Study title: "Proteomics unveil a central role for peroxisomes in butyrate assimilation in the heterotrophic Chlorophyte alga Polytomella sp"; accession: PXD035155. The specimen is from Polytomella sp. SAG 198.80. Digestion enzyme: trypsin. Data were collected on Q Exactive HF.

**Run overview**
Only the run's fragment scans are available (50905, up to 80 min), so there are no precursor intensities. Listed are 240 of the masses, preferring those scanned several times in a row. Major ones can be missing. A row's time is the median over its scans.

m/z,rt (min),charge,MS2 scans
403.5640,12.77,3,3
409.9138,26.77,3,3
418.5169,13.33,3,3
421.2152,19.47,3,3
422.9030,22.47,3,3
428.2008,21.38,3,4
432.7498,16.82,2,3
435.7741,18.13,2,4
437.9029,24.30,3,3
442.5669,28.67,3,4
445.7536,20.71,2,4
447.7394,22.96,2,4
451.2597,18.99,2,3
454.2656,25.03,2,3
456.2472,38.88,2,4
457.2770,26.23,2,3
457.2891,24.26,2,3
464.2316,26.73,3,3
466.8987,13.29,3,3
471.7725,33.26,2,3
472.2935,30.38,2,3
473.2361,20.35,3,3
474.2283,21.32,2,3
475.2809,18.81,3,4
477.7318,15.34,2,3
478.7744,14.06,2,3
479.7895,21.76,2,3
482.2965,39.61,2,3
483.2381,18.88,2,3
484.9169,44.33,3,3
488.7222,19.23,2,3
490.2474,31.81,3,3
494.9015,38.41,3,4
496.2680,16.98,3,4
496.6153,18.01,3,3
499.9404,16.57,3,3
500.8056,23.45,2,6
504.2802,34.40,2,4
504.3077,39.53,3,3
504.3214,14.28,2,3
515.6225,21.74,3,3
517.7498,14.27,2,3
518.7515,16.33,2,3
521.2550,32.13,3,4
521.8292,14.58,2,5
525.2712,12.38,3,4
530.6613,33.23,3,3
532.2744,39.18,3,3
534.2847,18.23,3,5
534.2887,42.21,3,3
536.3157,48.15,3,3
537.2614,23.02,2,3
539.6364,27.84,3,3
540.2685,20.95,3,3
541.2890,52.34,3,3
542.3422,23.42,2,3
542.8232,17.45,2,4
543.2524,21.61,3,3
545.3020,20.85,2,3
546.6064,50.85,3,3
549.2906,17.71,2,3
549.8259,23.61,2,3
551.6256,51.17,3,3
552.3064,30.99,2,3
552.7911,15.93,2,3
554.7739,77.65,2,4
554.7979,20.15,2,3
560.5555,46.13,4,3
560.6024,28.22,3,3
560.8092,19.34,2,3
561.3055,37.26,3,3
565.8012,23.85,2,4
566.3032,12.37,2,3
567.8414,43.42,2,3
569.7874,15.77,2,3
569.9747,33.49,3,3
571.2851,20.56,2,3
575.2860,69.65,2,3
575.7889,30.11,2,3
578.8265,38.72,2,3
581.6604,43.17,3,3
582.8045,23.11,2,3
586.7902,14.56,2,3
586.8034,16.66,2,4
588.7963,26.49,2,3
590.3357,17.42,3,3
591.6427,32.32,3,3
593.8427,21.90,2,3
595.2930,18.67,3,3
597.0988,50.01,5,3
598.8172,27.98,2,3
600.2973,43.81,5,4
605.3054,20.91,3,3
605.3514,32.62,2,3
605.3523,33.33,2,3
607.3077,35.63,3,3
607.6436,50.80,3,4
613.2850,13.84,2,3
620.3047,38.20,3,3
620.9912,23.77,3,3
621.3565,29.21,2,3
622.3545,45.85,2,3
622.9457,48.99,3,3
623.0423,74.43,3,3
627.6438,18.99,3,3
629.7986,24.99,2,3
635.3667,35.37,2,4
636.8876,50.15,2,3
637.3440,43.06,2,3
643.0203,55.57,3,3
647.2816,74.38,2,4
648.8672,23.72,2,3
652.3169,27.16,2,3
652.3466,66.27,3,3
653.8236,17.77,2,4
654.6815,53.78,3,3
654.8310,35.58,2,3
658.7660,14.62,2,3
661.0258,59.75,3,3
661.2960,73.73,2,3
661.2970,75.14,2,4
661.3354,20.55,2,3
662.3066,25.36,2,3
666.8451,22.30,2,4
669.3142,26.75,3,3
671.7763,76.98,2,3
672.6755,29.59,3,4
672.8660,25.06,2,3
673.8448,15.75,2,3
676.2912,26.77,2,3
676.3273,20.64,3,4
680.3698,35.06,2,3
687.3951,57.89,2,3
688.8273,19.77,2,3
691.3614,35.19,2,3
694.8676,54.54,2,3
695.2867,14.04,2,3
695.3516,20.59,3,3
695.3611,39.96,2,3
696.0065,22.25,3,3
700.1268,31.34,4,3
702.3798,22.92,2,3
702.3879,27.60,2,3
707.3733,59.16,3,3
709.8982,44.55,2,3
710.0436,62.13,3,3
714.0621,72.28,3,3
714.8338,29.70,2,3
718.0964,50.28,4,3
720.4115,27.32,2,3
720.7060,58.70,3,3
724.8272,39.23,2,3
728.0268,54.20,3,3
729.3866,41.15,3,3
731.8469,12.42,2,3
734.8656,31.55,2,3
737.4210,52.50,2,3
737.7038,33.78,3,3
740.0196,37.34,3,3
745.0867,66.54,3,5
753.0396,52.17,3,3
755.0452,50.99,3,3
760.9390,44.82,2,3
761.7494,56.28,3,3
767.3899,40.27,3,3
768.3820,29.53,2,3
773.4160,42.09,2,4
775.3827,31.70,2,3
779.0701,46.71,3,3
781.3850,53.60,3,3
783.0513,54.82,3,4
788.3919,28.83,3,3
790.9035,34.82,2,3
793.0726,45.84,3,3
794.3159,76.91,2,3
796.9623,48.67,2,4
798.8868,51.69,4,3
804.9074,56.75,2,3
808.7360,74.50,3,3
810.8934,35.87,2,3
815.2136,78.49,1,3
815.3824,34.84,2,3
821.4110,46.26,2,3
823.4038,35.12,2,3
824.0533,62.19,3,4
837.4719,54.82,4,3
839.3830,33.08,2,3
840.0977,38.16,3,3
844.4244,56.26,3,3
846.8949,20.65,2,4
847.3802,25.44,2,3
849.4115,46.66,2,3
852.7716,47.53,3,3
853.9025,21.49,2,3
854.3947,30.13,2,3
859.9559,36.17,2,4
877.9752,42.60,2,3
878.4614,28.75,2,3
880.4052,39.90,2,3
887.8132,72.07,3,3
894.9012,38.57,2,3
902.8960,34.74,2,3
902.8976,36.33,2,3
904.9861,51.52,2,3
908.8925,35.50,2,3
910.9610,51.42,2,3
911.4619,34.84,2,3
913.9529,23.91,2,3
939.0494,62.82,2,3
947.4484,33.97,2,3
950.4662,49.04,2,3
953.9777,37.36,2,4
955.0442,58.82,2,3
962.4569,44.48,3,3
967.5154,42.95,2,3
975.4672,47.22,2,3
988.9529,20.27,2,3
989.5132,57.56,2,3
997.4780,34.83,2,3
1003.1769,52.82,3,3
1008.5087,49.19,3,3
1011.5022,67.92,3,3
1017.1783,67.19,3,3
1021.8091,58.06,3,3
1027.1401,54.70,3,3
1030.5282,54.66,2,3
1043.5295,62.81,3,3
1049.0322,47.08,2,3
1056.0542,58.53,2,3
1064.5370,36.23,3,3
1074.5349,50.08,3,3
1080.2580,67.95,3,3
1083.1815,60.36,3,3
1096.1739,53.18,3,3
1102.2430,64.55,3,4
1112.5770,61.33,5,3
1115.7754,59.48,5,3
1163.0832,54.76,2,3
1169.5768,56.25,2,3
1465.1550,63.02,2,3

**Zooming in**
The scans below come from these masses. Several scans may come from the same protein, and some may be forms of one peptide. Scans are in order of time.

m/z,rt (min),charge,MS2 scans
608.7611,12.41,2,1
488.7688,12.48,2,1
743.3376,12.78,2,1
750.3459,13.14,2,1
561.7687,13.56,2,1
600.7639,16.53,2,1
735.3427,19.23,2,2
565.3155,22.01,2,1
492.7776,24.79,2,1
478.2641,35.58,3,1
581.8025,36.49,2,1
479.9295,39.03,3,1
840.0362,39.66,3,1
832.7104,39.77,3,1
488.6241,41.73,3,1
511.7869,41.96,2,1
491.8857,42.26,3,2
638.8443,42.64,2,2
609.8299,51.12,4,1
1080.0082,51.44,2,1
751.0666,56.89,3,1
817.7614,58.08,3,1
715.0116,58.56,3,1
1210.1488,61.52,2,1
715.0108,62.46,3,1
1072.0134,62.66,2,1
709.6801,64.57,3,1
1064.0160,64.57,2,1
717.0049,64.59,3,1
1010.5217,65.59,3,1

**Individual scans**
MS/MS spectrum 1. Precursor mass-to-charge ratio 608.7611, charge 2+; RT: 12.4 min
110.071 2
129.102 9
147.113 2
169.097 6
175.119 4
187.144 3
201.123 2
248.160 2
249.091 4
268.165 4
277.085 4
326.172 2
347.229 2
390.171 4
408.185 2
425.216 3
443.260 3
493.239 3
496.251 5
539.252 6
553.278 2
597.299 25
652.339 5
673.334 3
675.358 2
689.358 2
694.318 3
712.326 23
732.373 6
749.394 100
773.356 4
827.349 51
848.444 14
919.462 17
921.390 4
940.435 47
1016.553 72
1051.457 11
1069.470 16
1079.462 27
Candidate peptides:
- M[Oxidation]ELDDTASYR: 0.99
Source protein: ATP citrate synthase (PPAR00522_LOCUS18302, A0A6U0YAY1, Polytomella parva)
Ion assignments: y1 at 175.119 | a2 at 249.091 | b2 at 277.085 | b3-CH4SO at 326.172 | b3 at 390.171 | y3-NH3 at 408.185 | y3 at 425.216 | y4 at 496.251 | y5 at 597.299 | y6-H2O at 694.318 | y6 at 712.326 | y7 at 827.349 | y8 at 940.435 | y9 at 1069.470

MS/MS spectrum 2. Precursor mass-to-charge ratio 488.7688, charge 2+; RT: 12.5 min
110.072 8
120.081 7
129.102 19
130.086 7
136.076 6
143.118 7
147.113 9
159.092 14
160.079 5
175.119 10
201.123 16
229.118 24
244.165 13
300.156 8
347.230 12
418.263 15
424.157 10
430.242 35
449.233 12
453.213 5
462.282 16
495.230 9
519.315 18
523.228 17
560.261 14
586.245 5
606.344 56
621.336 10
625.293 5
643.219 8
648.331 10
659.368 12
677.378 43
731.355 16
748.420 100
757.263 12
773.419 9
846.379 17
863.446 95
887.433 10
Candidate peptides:
- LDAASTASLK: 0.99
Source protein: ATP citrate synthase (PPAR00522_LOCUS18302, A0A6U0YAY1, Polytomella parva)
Ion assignments: y1-H2O at 129.102 | y1-NH3 at 130.086 | y1 at 147.113 | a2 at 201.123 | b2 at 229.118 | b3 at 300.156 | y3 at 347.230 | y4 at 418.263 | y5 at 519.315 | y6 at 606.344 | y7-H2O at 659.368 | y7 at 677.378 | y8 at 748.420 | y9 at 863.446

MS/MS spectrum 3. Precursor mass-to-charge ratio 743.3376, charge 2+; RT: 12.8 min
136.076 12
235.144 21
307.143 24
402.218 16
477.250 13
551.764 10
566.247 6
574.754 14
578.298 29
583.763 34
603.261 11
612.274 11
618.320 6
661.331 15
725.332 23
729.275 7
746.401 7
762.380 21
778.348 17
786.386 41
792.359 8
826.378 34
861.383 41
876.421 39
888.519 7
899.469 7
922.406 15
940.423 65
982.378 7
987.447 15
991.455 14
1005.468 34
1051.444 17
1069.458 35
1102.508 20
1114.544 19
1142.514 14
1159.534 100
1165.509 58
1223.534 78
Candidate peptides:
- VYGPENTM[Oxidation]TGIC[Carbamidomethyl]K: 0.99
Source protein: ATP citrate synthase (PPAR00522_LOCUS18302, A0A6U0YAY1, Polytomella parva)
Ion assignments: immonium Y at 136.076 | a2 at 235.144 | y2 at 307.143 | y3-H2O at 402.218 | y4 at 477.250 | y10-CH4SO^2 at 551.764 | y10-H2O^2 at 574.754 | y5 at 578.298 | y10^2 at 583.763 | y11-H2O^2 at 603.261 | y11^2 at 612.274 | y6-CH4SO at 661.331 | y6 at 725.332 | y7-CH4SO at 762.380 | y7 at 826.378 | y8-CH4SO at 876.421 | y8-H2O at 922.406 | y8 at 940.423 | y9-CH4SO at 1005.468 | y9-H2O at 1051.444 | y9 at 1069.458 | y11-CH4SO at 1159.534 | y11 at 1223.534

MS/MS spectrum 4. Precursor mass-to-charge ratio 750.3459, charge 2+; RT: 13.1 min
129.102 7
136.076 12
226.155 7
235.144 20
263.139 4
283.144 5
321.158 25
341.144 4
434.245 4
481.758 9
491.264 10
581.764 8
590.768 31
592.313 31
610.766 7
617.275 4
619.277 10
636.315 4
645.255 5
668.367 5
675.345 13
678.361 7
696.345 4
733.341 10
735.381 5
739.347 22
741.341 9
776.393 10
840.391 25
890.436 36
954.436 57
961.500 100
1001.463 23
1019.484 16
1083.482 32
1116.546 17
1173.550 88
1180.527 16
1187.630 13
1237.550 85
Compared with scan 3, this peptide measures about 14.02 Da heavier. Shifted by that mass: that scan's y2 to 321.158, y4 to 491.264, y5 to 592.313, y6 to 739.347, y7 to 840.391.
Candidate peptides:
- VYGPENTM[Oxidation]TGIC[Propionamide]K: 0.75
Source protein: ATP citrate synthase (PPAR00522_LOCUS18302, A0A6U0YAY1, Polytomella parva), if the peptide is right
Ion assignments: y1-H2O at 129.102 | immonium Y at 136.076 | a2 at 235.144 | b2 at 263.139 | y2 at 321.158 | int. PEN at 341.144 | y3 at 434.245 | y4 at 491.264 | y10-H2O^2 at 581.764 | y10^2 at 590.768 | y5 at 592.313 | y11-NH3^2 at 610.766 | y11^2 at 619.277 | y6-CH4SO at 675.345 | y6 at 739.347 | prec-H2O^2 at 741.341 | y7-CH4SO at 776.393 | y7 at 840.391 | y8-CH4SO at 890.436 | y8 at 954.436 | y9-CH4SO at 1019.484 | y9 at 1083.482 | y11-CH4SO at 1173.550 | y10 at 1180.527 | y11 at 1237.550

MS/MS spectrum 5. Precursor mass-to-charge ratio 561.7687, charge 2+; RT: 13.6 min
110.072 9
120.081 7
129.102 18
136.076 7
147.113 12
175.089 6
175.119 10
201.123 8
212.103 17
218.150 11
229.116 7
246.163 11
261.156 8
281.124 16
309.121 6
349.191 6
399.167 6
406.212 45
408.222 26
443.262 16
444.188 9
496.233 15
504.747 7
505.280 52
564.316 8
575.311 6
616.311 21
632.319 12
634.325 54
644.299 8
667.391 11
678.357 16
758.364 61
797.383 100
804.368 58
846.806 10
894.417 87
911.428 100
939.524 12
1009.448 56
Candidate peptides:
- GGPNYEVGMAK: 0.99
Source protein: ATP citrate synthase (PPAR00522_LOCUS18302, A0A6U0YAY1, Polytomella parva)
Ion assignments: y1-H2O at 129.102 | immonium Y at 136.076 | y1 at 147.113 | y2-NH3 at 201.123 | b3 at 212.103 | y2 at 218.150 | int. EV at 229.116 | b4-NH3 at 309.121 | y3 at 349.191 | y4 at 406.212 | y9-NH3^2 at 496.233 | y9^2 at 504.747 | y5 at 505.280 | y6-H2O at 616.311 | y6 at 634.325 | y7 at 797.383 | y8 at 911.428

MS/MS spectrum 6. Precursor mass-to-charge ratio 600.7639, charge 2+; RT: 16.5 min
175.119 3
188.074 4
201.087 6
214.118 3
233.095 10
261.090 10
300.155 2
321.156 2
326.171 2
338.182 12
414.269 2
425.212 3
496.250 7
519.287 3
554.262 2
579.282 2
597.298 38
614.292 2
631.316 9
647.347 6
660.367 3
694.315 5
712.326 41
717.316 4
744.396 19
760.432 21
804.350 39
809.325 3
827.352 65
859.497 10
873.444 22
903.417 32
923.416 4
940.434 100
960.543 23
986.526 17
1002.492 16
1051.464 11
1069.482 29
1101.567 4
Relative to scan 1, the neutral mass is about 15.99 Da lighter. Shared peaks include that scan's y1, y3, y4, y5, y6, y7, y8 and y9. Moved by the same mass: that scan's b2 to 261.090.
Candidate peptides:
- MELDDTASYR: 0.99
Source protein: ATP citrate synthase (PPAR00522_LOCUS18302, A0A6U0YAY1, Polytomella parva)
Ion assignments: y1 at 175.119 | a2 at 233.095 | b2 at 261.090 | y2-NH3 at 321.156 | y2 at 338.182 | y3 at 425.212 | y4 at 496.250 | y5-H2O at 579.282 | y5 at 597.298 | y6-H2O at 694.315 | y6 at 712.326 | y7 at 827.352 | y8-NH3 at 923.416 | y8 at 940.434 | y9-H2O at 1051.464 | y9 at 1069.482

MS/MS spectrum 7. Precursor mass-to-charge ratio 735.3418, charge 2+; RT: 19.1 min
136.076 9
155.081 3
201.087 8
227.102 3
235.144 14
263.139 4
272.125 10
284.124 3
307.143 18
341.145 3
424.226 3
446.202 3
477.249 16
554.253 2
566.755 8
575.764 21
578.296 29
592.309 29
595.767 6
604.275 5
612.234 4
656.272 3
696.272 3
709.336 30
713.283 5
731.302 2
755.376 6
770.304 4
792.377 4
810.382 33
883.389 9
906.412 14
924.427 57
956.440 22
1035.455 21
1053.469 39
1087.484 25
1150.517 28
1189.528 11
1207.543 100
Compared with scan 3, the neutral mass is about 15.99 Da lighter. Shared peaks include scan 3's y2, y4 and y5. Moved by the same mass, divided by the ion's charge: scan 3's y6 to 709.336, y7 to 810.382, y8 to 924.427, y9 to 1053.469, y10^2 to 575.764.
Candidate peptides:
- VYGPENTMTGIC[Carbamidomethyl]K: 0.99
Source protein: ATP citrate synthase (PPAR00522_LOCUS18302, A0A6U0YAY1, Polytomella parva)
Ion assignments: immonium Y at 136.076 | int. GP at 155.081 | int. PE at 227.102 | a2 at 235.144 | b2 at 263.139 | int. GPE at 284.124 | y2 at 307.143 | int. PEN at 341.145 | y4 at 477.249 | y10-H2O^2 at 566.755 | y10^2 at 575.764 | y5 at 578.296 | y11-NH3^2 at 595.767 | y11^2 at 604.275 | y6 at 709.336 | y7-H2O at 792.377 | y7 at 810.382 | y8-H2O at 906.412 | y8 at 924.427 | y9-H2O at 1035.455 | y9 at 1053.469 | y10 at 1150.517 | y11-H2O at 1189.528 | y11 at 1207.543

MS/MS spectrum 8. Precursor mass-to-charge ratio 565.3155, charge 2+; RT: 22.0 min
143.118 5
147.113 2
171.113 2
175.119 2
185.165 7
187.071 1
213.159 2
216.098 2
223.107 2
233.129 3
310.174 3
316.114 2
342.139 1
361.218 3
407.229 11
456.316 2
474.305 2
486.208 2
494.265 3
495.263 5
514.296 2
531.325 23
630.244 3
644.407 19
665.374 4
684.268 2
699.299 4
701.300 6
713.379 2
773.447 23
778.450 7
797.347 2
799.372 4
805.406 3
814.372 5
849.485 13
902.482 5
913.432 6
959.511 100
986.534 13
Candidate peptides:
- AVGEEIGISVR: 0.99
Source protein: ATP citrate synthase (PPAR00522_LOCUS18302, A0A6U0YAY1, Polytomella parva)
Ion assignments: a2 at 143.118 | b2 at 171.113 | y1 at 175.119 | int. GE at 187.071 | int. GEE at 316.114 | y3 at 361.218 | y4 at 474.305 | y5-NH3 at 514.296 | y5 at 531.325 | y6 at 644.407 | y7 at 773.447 | y8 at 902.482 | y9 at 959.511

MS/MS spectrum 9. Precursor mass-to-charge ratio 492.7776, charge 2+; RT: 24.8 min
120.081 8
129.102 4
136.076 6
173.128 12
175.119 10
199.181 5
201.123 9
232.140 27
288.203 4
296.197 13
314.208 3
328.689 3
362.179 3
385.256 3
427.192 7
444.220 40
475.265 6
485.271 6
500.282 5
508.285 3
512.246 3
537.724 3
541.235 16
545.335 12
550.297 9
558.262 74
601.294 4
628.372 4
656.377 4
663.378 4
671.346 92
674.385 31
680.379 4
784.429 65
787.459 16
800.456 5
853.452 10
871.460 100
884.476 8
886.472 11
Candidate peptides:
- LSLLNPDGR: 0.99
Source protein: ATP citrate synthase (PPAR00522_LOCUS18302, A0A6U0YAY1, Polytomella parva)
Ion assignments: a2 at 173.128 | y1 at 175.119 | b2 at 201.123 | y2 at 232.140 | b3-H2O at 296.197 | b3 at 314.208 | y4-NH3 at 427.192 | y4 at 444.220 | y5-NH3 at 541.235 | y5 at 558.262 | y6 at 671.346 | y7 at 784.429 | y8-H2O at 853.452 | y8 at 871.460

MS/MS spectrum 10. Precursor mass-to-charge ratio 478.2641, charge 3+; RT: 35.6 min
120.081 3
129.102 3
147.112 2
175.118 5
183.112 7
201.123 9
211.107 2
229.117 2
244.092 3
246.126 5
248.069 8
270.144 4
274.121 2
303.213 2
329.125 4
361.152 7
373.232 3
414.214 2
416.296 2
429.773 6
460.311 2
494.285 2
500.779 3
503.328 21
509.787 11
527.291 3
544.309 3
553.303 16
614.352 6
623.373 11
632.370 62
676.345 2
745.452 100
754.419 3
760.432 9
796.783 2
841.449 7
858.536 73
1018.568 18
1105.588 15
Candidate peptides:
- EVVSC[Carbamidomethyl]LLESIKR: 0.99
Source protein: ATP citrate synthase (PPAR00522_LOCUS18302, A0A6U0YAY1, Polytomella parva)
Ion assignments: y1 at 175.118 | a2 at 201.123 | b2-H2O at 211.107 | b2 at 229.117 | int. C[Carbamidomethyl]L-CO at 246.126 | int. SC[Carbamidomethyl] at 248.069 | int. C[Carbamidomethyl]L at 274.121 | y2 at 303.213 | int. SC[Carbamidomethyl]L at 361.152 | y6^2 at 373.232 | y3 at 416.296 | y7^2 at 429.773 | y8-H2O^2 at 500.779 | y4 at 503.328 | y8^2 at 509.787 | y9^2 at 553.303 | y5 at 632.370 | y6 at 745.452 | y7 at 858.536 | y8 at 1018.568

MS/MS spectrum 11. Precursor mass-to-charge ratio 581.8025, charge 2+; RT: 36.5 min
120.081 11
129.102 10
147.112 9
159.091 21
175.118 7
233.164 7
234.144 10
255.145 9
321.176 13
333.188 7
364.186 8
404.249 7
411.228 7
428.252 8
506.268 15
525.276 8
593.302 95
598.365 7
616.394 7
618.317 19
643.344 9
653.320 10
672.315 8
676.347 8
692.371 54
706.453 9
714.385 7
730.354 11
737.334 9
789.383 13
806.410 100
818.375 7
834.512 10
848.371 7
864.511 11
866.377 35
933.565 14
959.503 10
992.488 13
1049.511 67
Candidate peptides:
- LGWNVSFSPR: 0.99
Source protein: ATP citrate synthase (PPAR00522_LOCUS18302, A0A6U0YAY1, Polytomella parva)
Ion assignments: immonium F at 120.081 | immonium W at 159.091 | y1 at 175.118 | y2-NH3 at 255.145 | y4 at 506.268 | y5 at 593.302 | y6 at 692.371 | y7-NH3 at 789.383 | y7 at 806.410 | y8 at 992.488 | y9 at 1049.511

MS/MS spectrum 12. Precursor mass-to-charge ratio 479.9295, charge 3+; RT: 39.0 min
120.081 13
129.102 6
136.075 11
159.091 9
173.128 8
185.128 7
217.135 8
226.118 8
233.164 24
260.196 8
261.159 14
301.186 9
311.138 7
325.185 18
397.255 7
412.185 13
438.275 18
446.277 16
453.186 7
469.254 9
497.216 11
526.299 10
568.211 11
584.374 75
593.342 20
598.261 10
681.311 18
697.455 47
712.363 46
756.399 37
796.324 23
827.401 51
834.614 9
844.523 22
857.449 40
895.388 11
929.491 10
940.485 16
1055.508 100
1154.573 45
Candidate peptides:
- IAVVDLDWEHIK: 0.99
Source protein: ESF1 RRM domain-containing protein (PPAR00522_LOCUS10389, A0A7S0YFU7, Polytomella parva)
Ion assignments: y1-H2O at 129.102 | immonium W at 159.091 | b2 at 185.128 | y2 at 260.196 | y3 at 397.255 | int. WEH at 453.186 | y4 at 526.299 | int. DWEH at 568.211 | y6 at 827.401 | y7 at 940.485 | y8 at 1055.508 | y9 at 1154.573
Probable second peptide in the scan: VTYFWIK, 2+, precursor 478.76. Ions: y3 at 446.277 | y4 at 593.342 | y5 at 756.399 | y6 at 857.449

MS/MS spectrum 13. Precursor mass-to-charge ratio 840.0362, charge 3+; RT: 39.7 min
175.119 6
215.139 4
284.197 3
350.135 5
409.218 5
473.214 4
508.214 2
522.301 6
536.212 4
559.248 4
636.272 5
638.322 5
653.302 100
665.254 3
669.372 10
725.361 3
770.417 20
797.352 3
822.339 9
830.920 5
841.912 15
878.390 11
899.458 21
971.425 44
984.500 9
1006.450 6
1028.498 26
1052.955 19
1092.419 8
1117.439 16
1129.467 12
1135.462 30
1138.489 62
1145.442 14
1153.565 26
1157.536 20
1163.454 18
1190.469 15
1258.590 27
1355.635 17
Candidate peptides:
- ELGNYGEYSGAPTEEETFLYAR, carrying a sodium ion in place of a proton (+21.982 Da) at an undetermined site: 0.90
Source protein: ATP citrate synthase (PPAR00522_LOCUS18302, A0A6U0YAY1, Polytomella parva)
Ion assignments: y1 at 175.119 | a2 at 215.139 | y3 at 409.218 | y4 at 522.301 | b5-H2O at 559.248 | y5 at 669.372 | y6 at 770.417 | y7 at 899.458 | y17^2 at 971.425 | y8 at 1028.498 | y18^2 at 1052.955 | b10 at 1092.419 | a11 at 1135.462 | y20^2 at 1138.489 | b11-H2O at 1145.442 | y9 at 1157.536 | b11 at 1163.454 | y10 at 1258.590 | y11 at 1355.635

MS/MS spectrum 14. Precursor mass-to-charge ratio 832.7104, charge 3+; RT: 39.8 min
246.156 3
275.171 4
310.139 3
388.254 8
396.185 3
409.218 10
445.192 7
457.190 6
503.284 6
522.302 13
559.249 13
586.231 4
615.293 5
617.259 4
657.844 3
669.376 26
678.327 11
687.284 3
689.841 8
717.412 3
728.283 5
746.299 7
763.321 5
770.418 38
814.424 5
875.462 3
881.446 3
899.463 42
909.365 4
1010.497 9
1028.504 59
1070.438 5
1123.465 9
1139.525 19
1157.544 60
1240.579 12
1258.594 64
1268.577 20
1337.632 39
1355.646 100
Against scan 13, the neutral mass is about 21.98 Da lighter. Shared peaks include that scan's y4, y5, y6, y7, y8, y9, y10 and y11. Moved by the same mass: that scan's b10 to 1070.438.
Candidate peptides:
- ELGNYGEYSGAPTEEETFLYAR: 0.99
Source protein: ATP citrate synthase (PPAR00522_LOCUS18302, A0A6U0YAY1, Polytomella parva)
Ion assignments: y2 at 246.156 | b4-H2O at 396.185 | y3 at 409.218 | int. PTEE at 457.190 | y4 at 522.302 | b5-H2O at 559.249 | int. PTEEE at 586.231 | b6-NH3 at 617.259 | y5 at 669.376 | y11^2 at 678.327 | int. PTEEET at 687.284 | b7-NH3 at 746.299 | b7 at 763.321 | y6 at 770.418 | y7-H2O at 881.446 | y7 at 899.463 | b8-NH3 at 909.365 | y8-H2O at 1010.497 | y8 at 1028.504 | b10 at 1070.438 | b11-H2O at 1123.465 | y9-H2O at 1139.525 | y9 at 1157.544 | y10-H2O at 1240.579 | y10 at 1258.594 | y11-H2O at 1337.632 | y11 at 1355.646

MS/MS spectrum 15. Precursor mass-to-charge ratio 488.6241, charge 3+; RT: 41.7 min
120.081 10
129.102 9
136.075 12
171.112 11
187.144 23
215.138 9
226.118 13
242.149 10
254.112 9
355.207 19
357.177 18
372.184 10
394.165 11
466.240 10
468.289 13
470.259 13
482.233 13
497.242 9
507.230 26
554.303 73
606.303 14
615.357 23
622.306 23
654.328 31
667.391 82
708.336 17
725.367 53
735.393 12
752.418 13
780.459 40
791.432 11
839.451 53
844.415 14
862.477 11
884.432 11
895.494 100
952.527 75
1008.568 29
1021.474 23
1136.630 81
Candidate peptides:
- LTIGALDILAQHAK: 0.99
Source protein: PUA domain-containing protein (PPAR00522_LOCUS5753, A0A7S0UQT4, Polytomella parva)
Ion assignments: y1-H2O at 129.102 | int. IG at 171.112 | a2 at 187.144 | b2 at 215.138 | int. IGA at 242.149 | y3 at 355.207 | int. GALD at 357.177 | y4-NH3 at 466.240 | y5 at 554.303 | b12-NH3^2 at 615.357 | y6 at 667.391 | y7 at 780.459 | y8 at 895.494 | y9 at 1008.568 | y11 at 1136.630

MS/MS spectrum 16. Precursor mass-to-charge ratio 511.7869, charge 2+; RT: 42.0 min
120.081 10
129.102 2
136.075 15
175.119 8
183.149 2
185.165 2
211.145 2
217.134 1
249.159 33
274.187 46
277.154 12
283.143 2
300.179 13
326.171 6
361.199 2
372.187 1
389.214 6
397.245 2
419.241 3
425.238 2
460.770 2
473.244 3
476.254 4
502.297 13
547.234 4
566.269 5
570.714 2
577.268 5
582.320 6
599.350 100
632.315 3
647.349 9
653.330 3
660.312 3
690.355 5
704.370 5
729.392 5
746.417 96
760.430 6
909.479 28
Candidate peptides:
- LYFPLDVR: 0.99
Source protein: ATP citrate synthase (PPAR00522_LOCUS18302, A0A6U0YAY1, Polytomella parva)
Ion assignments: immonium F at 120.081 | immonium Y at 136.075 | y1 at 175.119 | int. PL-CO at 183.149 | int. PL at 211.145 | a2 at 249.159 | y2 at 274.187 | b2 at 277.154 | y5^2 at 300.179 | int. PLD at 326.171 | y3-NH3 at 372.187 | y3 at 389.214 | int. PLDV at 425.238 | y4 at 502.297 | y5-NH3 at 582.320 | y5 at 599.350 | y6-NH3 at 729.392 | y6 at 746.417 | y7 at 909.479

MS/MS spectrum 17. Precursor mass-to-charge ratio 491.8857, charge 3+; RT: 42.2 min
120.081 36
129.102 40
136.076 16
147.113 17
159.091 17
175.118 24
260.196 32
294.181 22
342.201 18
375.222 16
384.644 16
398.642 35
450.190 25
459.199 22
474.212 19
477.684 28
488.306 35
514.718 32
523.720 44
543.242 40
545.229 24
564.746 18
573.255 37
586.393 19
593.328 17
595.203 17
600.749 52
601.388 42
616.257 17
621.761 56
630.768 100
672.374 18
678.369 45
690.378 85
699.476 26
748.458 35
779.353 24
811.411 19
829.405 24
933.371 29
Candidate peptides:
- GGVDVESNWGFLR plus a calcium ion in place of two protons (+37.947 Da), site not determined: 0.90
Source protein: ATP citrate synthase (PPAR00522_LOCUS18302, A0A6U0YAY1, Polytomella parva)
Ion assignments: immonium F at 120.081 | immonium W at 159.091 | y1 at 175.118 | y8-H2O^2 at 514.718 | y8^2 at 523.720 | y9-NH3^2 at 564.746 | y9^2 at 573.255 | b6 at 595.203 | y10-H2O^2 at 621.761 | y10^2 at 630.768 | y5 at 678.369

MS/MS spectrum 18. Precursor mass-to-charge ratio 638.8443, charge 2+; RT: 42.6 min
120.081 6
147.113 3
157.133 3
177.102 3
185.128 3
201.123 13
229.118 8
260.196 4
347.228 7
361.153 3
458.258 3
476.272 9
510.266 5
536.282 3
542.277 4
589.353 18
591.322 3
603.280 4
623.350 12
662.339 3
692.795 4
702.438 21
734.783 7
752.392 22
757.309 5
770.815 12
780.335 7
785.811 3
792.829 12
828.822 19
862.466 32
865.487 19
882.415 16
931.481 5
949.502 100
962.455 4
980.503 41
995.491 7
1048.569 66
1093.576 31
Relative to scan 10, this peptide measures about 156.10 Da lighter. The peaks in common include scan 10's b2. Moved by the same mass: that scan's y2 to 147.113 (y1 here), y3 to 260.196 (y2 here), y4 to 347.228 (y3 here), y5 to 476.272 (y4 here), y6 to 589.353 (y5 here).
Candidate peptides:
- EVVSC[Carbamidomethyl]LLESIK: 0.99
Source protein: ATP citrate synthase (PPAR00522_LOCUS18302, A0A6U0YAY1, Polytomella parva)
Ion assignments: y1 at 147.113 | a2 at 201.123 | b2 at 229.118 | y2 at 260.196 | y3 at 347.228 | int. SC[Carbamidomethyl]L at 361.153 | y4-H2O at 458.258 | y4 at 476.272 | y5 at 589.353 | y6 at 702.438 | y7 at 862.466 | y8 at 949.502 | y9 at 1048.569
Probable second peptide in the scan: LALDLEIATYR, 2+, precursor 639.36. Ions: b2 at 185.128 | y4 at 510.266 | y5 at 623.350 | y6 at 752.392 | y8 at 980.503

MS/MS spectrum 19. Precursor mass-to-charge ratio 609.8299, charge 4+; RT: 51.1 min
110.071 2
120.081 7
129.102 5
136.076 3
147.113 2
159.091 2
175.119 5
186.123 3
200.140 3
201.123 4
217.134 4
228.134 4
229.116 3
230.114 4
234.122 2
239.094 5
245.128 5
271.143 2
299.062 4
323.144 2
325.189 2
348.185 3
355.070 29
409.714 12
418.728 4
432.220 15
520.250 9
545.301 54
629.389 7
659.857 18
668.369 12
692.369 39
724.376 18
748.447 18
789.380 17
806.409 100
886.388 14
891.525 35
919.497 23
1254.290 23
Candidate peptides:
- GKHGLVGVNLDLDQALNFIQER: 0.90
Source protein: ATP citrate synthase (PPAR00522_LOCUS18302, A0A6U0YAY1, Polytomella parva)
Ion assignments: immonium H at 110.071 | immonium F at 120.081 | y1 at 175.119 | b2 at 186.123 | int. NL-CO at 200.140 | int. LD-CO at 201.123 | b7^3 at 217.134 | int. NL at 228.134 | int. LD at 229.116 | b7^2 at 325.189 | y3 at 432.220 | y4 at 545.301 | b13^2 at 659.857 | y5 at 692.369 | b8 at 748.447 | y6-NH3 at 789.380 | y6 at 806.409 | y7 at 919.497

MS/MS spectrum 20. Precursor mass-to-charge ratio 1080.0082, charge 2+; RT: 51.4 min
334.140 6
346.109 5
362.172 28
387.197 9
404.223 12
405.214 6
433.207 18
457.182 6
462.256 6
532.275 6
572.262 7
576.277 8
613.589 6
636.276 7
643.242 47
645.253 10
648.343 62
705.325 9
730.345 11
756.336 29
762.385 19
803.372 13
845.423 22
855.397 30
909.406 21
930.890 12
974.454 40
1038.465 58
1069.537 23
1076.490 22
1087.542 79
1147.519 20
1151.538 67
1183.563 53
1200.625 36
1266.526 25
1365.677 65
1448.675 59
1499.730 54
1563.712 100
Candidate peptides:
- VFDAVDM[Oxidation]TLLEM[Oxidation]NPFTQR: 0.99
Source protein: ATP citrate synthase (PPAR00522_LOCUS18302, A0A6U0YAY1, Polytomella parva)
Ion assignments: int. FDA at 334.140 | b3 at 362.172 | y3-NH3 at 387.197 | y3 at 404.223 | a4 at 405.214 | b4 at 433.207 | b5 at 532.275 | y9^2 at 576.277 | y5 at 648.343 | y6 at 762.385 | y7-CH4SO at 845.423 | y14-NH3^2 at 855.397 | y8 at 1038.465 | y9-CH4SO at 1087.542 | y9 at 1151.538 | y10-CH4SO at 1200.625 | y11 at 1365.677

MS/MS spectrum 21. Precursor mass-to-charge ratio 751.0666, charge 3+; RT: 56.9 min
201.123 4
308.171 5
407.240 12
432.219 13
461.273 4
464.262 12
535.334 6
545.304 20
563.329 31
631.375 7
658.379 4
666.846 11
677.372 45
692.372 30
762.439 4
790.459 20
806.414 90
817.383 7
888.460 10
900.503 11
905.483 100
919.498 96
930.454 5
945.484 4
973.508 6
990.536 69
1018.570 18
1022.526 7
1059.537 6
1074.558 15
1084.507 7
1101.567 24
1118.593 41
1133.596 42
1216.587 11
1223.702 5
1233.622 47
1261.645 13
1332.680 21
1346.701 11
Relative to scan 19, the neutral mass is about 185.11 Da lighter. Shared peaks include scan 19's y3, y4, y5, y6 and y7. Moved by the same mass: that scan's b8 to 563.329 (b6 here).
Candidate peptides:
- HGLVGVNLDLDQALNFIQER: 0.99
Source protein: ATP citrate synthase (PPAR00522_LOCUS18302, A0A6U0YAY1, Polytomella parva)
Ion assignments: b3 at 308.171 | b4 at 407.240 | y3 at 432.219 | b5 at 464.262 | a6 at 535.334 | y4 at 545.304 | b6 at 563.329 | b13^2 at 666.846 | b7 at 677.372 | y5 at 692.372 | b8 at 790.459 | y6 at 806.414 | b9-NH3 at 888.460 | b9 at 905.483 | y7 at 919.498 | y8-NH3 at 973.508 | y8 at 990.536 | b10 at 1018.570 | y9-NH3 at 1101.567 | y9 at 1118.593 | b11 at 1133.596 | y10-NH3 at 1216.587 | y10 at 1233.622 | b12 at 1261.645 | b13 at 1332.680 | y11 at 1346.701

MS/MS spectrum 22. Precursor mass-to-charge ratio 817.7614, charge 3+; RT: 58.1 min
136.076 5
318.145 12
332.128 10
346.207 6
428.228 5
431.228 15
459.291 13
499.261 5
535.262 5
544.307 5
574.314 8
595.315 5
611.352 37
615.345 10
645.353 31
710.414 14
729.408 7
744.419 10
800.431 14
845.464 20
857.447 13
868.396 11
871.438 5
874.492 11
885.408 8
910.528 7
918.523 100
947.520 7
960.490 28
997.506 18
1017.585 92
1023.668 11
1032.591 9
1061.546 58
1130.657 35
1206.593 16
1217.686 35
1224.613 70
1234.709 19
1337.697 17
Candidate peptides:
- VW[Dioxidation]LLAAGGGASVIYTDTVADLGAAK: 0.90
Source protein: ATP citrate synthase (PPAR00522_LOCUS18302, A0A6U0YAY1, Polytomella parva)
Ion assignments: immonium Y at 136.076 | b2 at 318.145 | y4 at 346.207 | b3 at 431.228 | y5 at 459.291 | b4 at 544.307 | y6 at 574.314 | b5 at 615.345 | y7 at 645.353 | y8 at 744.419 | b8 at 800.431 | y9 at 845.464 | b9 at 857.447 | y10 at 960.490 | b11-H2O at 997.506 | y11 at 1061.546 | y12-H2O at 1206.593 | y12 at 1224.613 | y13 at 1337.697

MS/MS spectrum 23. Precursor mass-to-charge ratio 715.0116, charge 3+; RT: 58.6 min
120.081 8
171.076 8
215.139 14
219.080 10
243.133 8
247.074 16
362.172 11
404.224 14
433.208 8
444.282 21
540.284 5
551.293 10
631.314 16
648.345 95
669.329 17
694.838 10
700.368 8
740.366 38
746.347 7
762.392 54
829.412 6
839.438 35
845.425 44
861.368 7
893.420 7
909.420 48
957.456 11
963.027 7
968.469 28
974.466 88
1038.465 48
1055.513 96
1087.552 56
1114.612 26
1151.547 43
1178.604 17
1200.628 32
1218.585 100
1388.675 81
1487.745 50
Relative to scan 20, the neutral mass is about 15.99 Da lighter. Recurring here: scan 20's b3, b4, y3, y5, y6, y8 and y9.
Candidate peptides:
- VFDAVDMTLLEM[Oxidation]NPFTQR: 0.99
Source protein: ATP citrate synthase (PPAR00522_LOCUS18302, A0A6U0YAY1, Polytomella parva)
Ion assignments: immonium F at 120.081 | int. TL at 215.139 | int. DM-CO at 219.080 | int. LE at 243.133 | int. DM at 247.074 | b3 at 362.172 | y3 at 404.224 | b4 at 433.208 | y4 at 551.293 | y5-NH3 at 631.314 | y5 at 648.345 | y6 at 762.392 | y7-CH4SO at 845.425 | y7 at 909.420 | b9-H2O at 974.466 | y8 at 1038.465 | b10-H2O at 1087.552 | y9 at 1151.547 | y10-CH4SO at 1200.628

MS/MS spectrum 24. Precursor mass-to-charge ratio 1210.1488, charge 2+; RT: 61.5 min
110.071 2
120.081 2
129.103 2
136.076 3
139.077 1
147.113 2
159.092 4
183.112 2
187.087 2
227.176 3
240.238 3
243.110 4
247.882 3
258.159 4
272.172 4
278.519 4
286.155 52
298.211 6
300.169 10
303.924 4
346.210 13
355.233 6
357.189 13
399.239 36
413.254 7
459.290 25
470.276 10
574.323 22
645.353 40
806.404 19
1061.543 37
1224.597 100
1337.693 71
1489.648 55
Relative to scan 22, the neutral mass is about 31.98 Da lighter. Shared peaks include scan 22's y4, y5, y6, y7, y11, y12 and y13. Moved by the same mass: scan 22's b3 to 399.239.
Candidate peptides:
- VWLLAAGGGASVIYTDTVADLGAAK: 0.90
Source protein: ATP citrate synthase (PPAR00522_LOCUS18302, A0A6U0YAY1, Polytomella parva)
Ion assignments: y1-H2O at 129.103 | immonium Y at 136.076 | y1 at 147.113 | immonium W at 159.092 | int. LL at 227.176 | int. AGGG at 243.110 | a2 at 258.159 | b2 at 286.155 | int. LLA at 298.211 | int. WL at 300.169 | y4 at 346.210 | b3 at 399.239 | int. WLL at 413.254 | y5 at 459.290 | y6 at 574.323 | y7 at 645.353 | y11 at 1061.543 | y12 at 1224.597 | y13 at 1337.693

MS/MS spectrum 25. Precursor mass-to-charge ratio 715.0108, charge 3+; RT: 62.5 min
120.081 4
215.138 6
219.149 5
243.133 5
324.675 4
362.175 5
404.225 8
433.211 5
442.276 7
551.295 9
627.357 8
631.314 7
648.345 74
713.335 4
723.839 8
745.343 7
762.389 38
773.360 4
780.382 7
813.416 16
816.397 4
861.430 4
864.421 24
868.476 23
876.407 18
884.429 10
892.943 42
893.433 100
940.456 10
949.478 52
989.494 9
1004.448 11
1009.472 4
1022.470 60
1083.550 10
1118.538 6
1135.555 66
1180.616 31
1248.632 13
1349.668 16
The same precursor as scan 23, but 4 min later. A modification may sit on another residue here, which would move the fragments between the two sites. The peaks in common include that scan's b3, b4, y3, y4, y5 and y6.
Candidate peptides:
- VFDAVDM[Oxidation]TLLEMNPFTQR: 0.99
Source protein: ATP citrate synthase (PPAR00522_LOCUS18302, A0A6U0YAY1, Polytomella parva)
Ion assignments: immonium F at 120.081 | int. TL at 215.138 | a2 at 219.149 | int. LE at 243.133 | y5^2 at 324.675 | b3 at 362.175 | y3 at 404.225 | b4 at 433.211 | y4 at 551.295 | y5-NH3 at 631.314 | y5 at 648.345 | y6 at 762.389 | y7-NH3 at 876.407 | y7 at 893.433 | y8-H2O at 1004.448 | y8 at 1022.470 | y9-NH3 at 1118.538 | y9 at 1135.555 | y10 at 1248.632 | y11 at 1349.668

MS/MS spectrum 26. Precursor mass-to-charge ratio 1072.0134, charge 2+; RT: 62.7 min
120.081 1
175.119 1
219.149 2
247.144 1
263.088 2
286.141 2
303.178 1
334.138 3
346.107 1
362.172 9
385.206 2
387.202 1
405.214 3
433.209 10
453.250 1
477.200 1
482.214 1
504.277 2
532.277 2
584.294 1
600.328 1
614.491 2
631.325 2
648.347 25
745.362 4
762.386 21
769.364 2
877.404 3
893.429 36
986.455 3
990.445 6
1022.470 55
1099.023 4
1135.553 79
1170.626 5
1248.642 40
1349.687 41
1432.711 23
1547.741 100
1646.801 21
Same neutral mass as scan 23, at another charge, but 4 min later. A modification may sit on another residue here, which would move the fragments between the two sites. Recurring here: that scan's b3, b4, y5 and y6.
Candidate peptides:
- VFDAVDM[Oxidation]TLLEMNPFTQR: 0.99
Source protein: ATP citrate synthase (PPAR00522_LOCUS18302, A0A6U0YAY1, Polytomella parva)
Ion assignments: immonium F at 120.081 | y1 at 175.119 | a2 at 219.149 | b2 at 247.144 | int. DAV at 286.141 | y2 at 303.178 | int. FDA at 334.138 | b3 at 362.172 | y3-NH3 at 387.202 | a4 at 405.214 | b4 at 433.209 | int. DM[Oxidation]TL at 477.200 | b5 at 532.277 | y5-NH3 at 631.325 | y5 at 648.347 | y6-NH3 at 745.362 | y6 at 762.386 | y7 at 893.429 | y8 at 1022.470 | y9 at 1135.553 | y10 at 1248.642 | y11 at 1349.687

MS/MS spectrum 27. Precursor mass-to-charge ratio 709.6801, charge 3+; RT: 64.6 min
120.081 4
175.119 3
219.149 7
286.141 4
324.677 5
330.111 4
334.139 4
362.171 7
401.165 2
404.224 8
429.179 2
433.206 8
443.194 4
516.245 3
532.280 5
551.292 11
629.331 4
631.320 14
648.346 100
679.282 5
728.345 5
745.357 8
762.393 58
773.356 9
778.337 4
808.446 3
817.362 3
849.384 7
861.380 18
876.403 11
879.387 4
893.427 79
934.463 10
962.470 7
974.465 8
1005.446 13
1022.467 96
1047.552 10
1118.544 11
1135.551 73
Compared with scan 25, the neutral mass is about 15.99 Da lighter. Recurring here: that scan's y3, y4, y5, y5^2, y6, y7, y8 and y9.
Candidate peptides:
- VFDAVDMTLLEMNPFTQR: 0.99
Source protein: ATP citrate synthase (PPAR00522_LOCUS18302, A0A6U0YAY1, Polytomella parva)
Ion assignments: immonium F at 120.081 | y1 at 175.119 | a2 at 219.149 | int. DAV at 286.141 | y5^2 at 324.677 | int. FDA at 334.139 | b3 at 362.171 | int. DAVD at 401.165 | y3 at 404.224 | b4 at 433.206 | b5 at 532.280 | y4 at 551.292 | y5-NH3 at 631.320 | y5 at 648.346 | y6-NH3 at 745.357 | y6 at 762.393 | b7 at 778.337 | b8-H2O at 861.380 | y7-NH3 at 876.403 | b8 at 879.387 | y7 at 893.427 | b9-H2O at 974.465 | y8-NH3 at 1005.446 | y8 at 1022.467 | y9 at 1135.551

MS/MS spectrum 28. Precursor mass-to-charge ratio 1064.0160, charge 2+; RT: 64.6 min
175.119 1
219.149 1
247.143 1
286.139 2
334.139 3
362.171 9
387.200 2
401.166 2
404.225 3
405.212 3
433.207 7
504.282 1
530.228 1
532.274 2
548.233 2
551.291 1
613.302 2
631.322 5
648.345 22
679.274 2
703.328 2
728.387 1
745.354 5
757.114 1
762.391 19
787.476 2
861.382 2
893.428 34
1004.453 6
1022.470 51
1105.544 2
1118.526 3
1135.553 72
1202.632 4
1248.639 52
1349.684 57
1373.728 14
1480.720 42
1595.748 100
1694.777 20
Same neutral mass as scan 27, at another charge and at about the same time. Shared peaks include that scan's y1, y3, y4, y5, y6, y7, y8 and y9.
Candidate peptides:
- VFDAVDMTLLEMNPFTQR: 0.99
Source protein: ATP citrate synthase (PPAR00522_LOCUS18302, A0A6U0YAY1, Polytomella parva)
Ion assignments: y1 at 175.119 | a2 at 219.149 | b2 at 247.143 | int. DAV at 286.139 | int. FDA at 334.139 | b3 at 362.171 | y3-NH3 at 387.200 | int. DAVD at 401.166 | y3 at 404.225 | a4 at 405.212 | b4 at 433.207 | a5 at 504.282 | b5 at 532.274 | y4 at 551.291 | y5-NH3 at 631.322 | y5 at 648.345 | y6-NH3 at 745.354 | y6 at 762.391 | b8-H2O at 861.382 | y7 at 893.428 | y8-H2O at 1004.453 | y8 at 1022.470 | y9-NH3 at 1118.526 | y9 at 1135.553 | y10 at 1248.639 | y11 at 1349.684 | y12 at 1480.720 | y13 at 1595.748

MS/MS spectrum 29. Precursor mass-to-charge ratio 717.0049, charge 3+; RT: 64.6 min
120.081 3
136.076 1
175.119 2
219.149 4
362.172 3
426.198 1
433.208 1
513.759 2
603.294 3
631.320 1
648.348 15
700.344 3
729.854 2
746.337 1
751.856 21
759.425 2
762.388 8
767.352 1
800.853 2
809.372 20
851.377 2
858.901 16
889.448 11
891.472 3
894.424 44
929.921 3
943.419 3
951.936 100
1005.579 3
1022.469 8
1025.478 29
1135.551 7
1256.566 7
Compared with scan 27, the neutral mass is about 21.97 Da heavier. The peaks in common include that scan's b3, b4, y1, y5, y6, y8 and y9.
Candidate peptides:
- VFDAVDMTLLEMNPFTQR + a sodium ion in place of a proton (+21.982 Da) (site open): 0.90
Source protein: ATP citrate synthase (PPAR00522_LOCUS18302, A0A6U0YAY1, Polytomella parva)
Ion assignments: immonium F at 120.081 | y1 at 175.119 | a2 at 219.149 | b3 at 362.172 | b4 at 433.208 | y5-NH3 at 631.320 | y5 at 648.348 | y6 at 762.388 | y13-NH3^2 at 800.853 | y13^2 at 809.372 | y14^2 at 858.901 | y15^2 at 894.424 | y16-NH3^2 at 943.419 | y16^2 at 951.936 | y8 at 1022.469 | y17^2 at 1025.478 | y9 at 1135.551 | b11 at 1256.566

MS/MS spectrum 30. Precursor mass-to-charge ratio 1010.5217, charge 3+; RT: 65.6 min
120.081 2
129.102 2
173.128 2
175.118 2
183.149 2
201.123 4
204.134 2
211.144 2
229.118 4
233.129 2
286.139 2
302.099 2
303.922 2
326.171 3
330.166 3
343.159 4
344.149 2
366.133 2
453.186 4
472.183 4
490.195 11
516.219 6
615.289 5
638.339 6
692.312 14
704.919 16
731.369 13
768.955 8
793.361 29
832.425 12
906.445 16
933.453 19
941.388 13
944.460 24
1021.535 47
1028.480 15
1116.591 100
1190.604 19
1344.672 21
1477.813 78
Candidate peptides:
- TVSLEGDLETLDLDLALDPLLTGSNETGK: 0.90
Source protein: ATP citrate synthase (PPAR00522_LOCUS18302, A0A6U0YAY1, Polytomella parva)
Ion assignments: y1-H2O at 129.102 | a2 at 173.128 | b2 at 201.123 | y2 at 204.134 | int. GDL at 286.139 | int. EGD at 302.099 | int. LDP at 326.171 | int. SLE at 330.166 | y7 at 692.312 | y8 at 793.361 | y9 at 906.445 | b9 at 944.460 | y11 at 1116.591

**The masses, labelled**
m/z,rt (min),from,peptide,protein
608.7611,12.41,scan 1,M[Oxidation]ELDDTASYR,ATP citrate synthase (A0A6U0YAY1)
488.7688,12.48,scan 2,LDAASTASLK,ATP citrate synthase (A0A6U0YAY1)
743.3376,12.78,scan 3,VYGPENTM[Oxidation]TGIC[Carbamidomethyl]K,ATP citrate synthase (A0A6U0YAY1)
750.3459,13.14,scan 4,VYGPENTM[Oxidation]TGIC[Propionamide]K (uncertain),"ATP citrate synthase (A0A6U0YAY1), if the peptide is right"
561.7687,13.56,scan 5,GGPNYEVGMAK,ATP citrate synthase (A0A6U0YAY1)
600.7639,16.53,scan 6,MELDDTASYR,ATP citrate synthase (A0A6U0YAY1)
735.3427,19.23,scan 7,VYGPENTMTGIC[Carbamidomethyl]K,ATP citrate synthase (A0A6U0YAY1)
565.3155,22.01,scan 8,AVGEEIGISVR,ATP citrate synthase (A0A6U0YAY1)
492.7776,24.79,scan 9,LSLLNPDGR,ATP citrate synthase (A0A6U0YAY1)
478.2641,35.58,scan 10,EVVSC[Carbamidomethyl]LLESIKR,ATP citrate synthase (A0A6U0YAY1)
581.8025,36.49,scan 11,LGWNVSFSPR,ATP citrate synthase (A0A6U0YAY1)
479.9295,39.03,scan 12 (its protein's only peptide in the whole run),IAVVDLDWEHIK,ESF1 RRM domain-containing protein (A0A7S0YFU7) (rests on one peptide)
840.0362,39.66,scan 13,"ELGNYGEYSGAPTEEETFLYAR, carrying a sodium ion in place of a proton (+21.982 Da) at an undetermined site",ATP citrate synthase (A0A6U0YAY1)
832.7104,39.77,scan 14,ELGNYGEYSGAPTEEETFLYAR,ATP citrate synthase (A0A6U0YAY1)
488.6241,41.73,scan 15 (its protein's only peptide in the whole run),LTIGALDILAQHAK,PUA domain-containing protein (A0A7S0UQT4) (rests on one peptide)
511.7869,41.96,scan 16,LYFPLDVR,ATP citrate synthase (A0A6U0YAY1)
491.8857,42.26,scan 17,GGVDVESNWGFLR with a calcium ion in place of two protons (+37.947 Da) (unlocalised),ATP citrate synthase (A0A6U0YAY1)
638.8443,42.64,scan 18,EVVSC[Carbamidomethyl]LLESIK,ATP citrate synthase (A0A6U0YAY1)
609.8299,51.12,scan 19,GKHGLVGVNLDLDQALNFIQER,ATP citrate synthase (A0A6U0YAY1)
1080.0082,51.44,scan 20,VFDAVDM[Oxidation]TLLEM[Oxidation]NPFTQR,ATP citrate synthase (A0A6U0YAY1)
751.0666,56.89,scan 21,HGLVGVNLDLDQALNFIQER,ATP citrate synthase (A0A6U0YAY1)
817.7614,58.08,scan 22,VW[Dioxidation]LLAAGGGASVIYTDTVADLGAAK,ATP citrate synthase (A0A6U0YAY1)
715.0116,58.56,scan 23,VFDAVDMTLLEM[Oxidation]NPFTQR,ATP citrate synthase (A0A6U0YAY1)
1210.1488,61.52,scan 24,VWLLAAGGGASVIYTDTVADLGAAK,ATP citrate synthase (A0A6U0YAY1)
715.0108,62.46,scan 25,VFDAVDM[Oxidation]TLLEMNPFTQR,ATP citrate synthase (A0A6U0YAY1)
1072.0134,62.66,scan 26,VFDAVDM[Oxidation]TLLEMNPFTQR,ATP citrate synthase (A0A6U0YAY1)
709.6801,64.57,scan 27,VFDAVDMTLLEMNPFTQR,ATP citrate synthase (A0A6U0YAY1)
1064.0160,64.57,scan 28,VFDAVDMTLLEMNPFTQR,ATP citrate synthase (A0A6U0YAY1)
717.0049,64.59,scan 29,"VFDAVDMTLLEMNPFTQR and a sodium ion in place of a proton (+21.982 Da), position not fixed by the fragments",ATP citrate synthase (A0A6U0YAY1)
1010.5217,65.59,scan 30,TVSLEGDLETLDLDLALDPLLTGSNETGK,ATP citrate synthase (A0A6U0YAY1)

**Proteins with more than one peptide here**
- Scans 1, 2, 3, 5, 6, 7, 8, 9, 10, 11, 13, 14, 16, 17, 18, 19, 20, 21, 22, 23, 24, 25, 26, 27, 28, 29 and 30: 17 peptides of ATP citrate synthase (PPAR00522_LOCUS18302, A0A6U0YAY1, Polytomella parva). These scans cover residues 67-88, 126-177, 198-215, 223-240, 269-346, 397-407 and 410-433 of its 443 residues. Scan 4 may belong here too.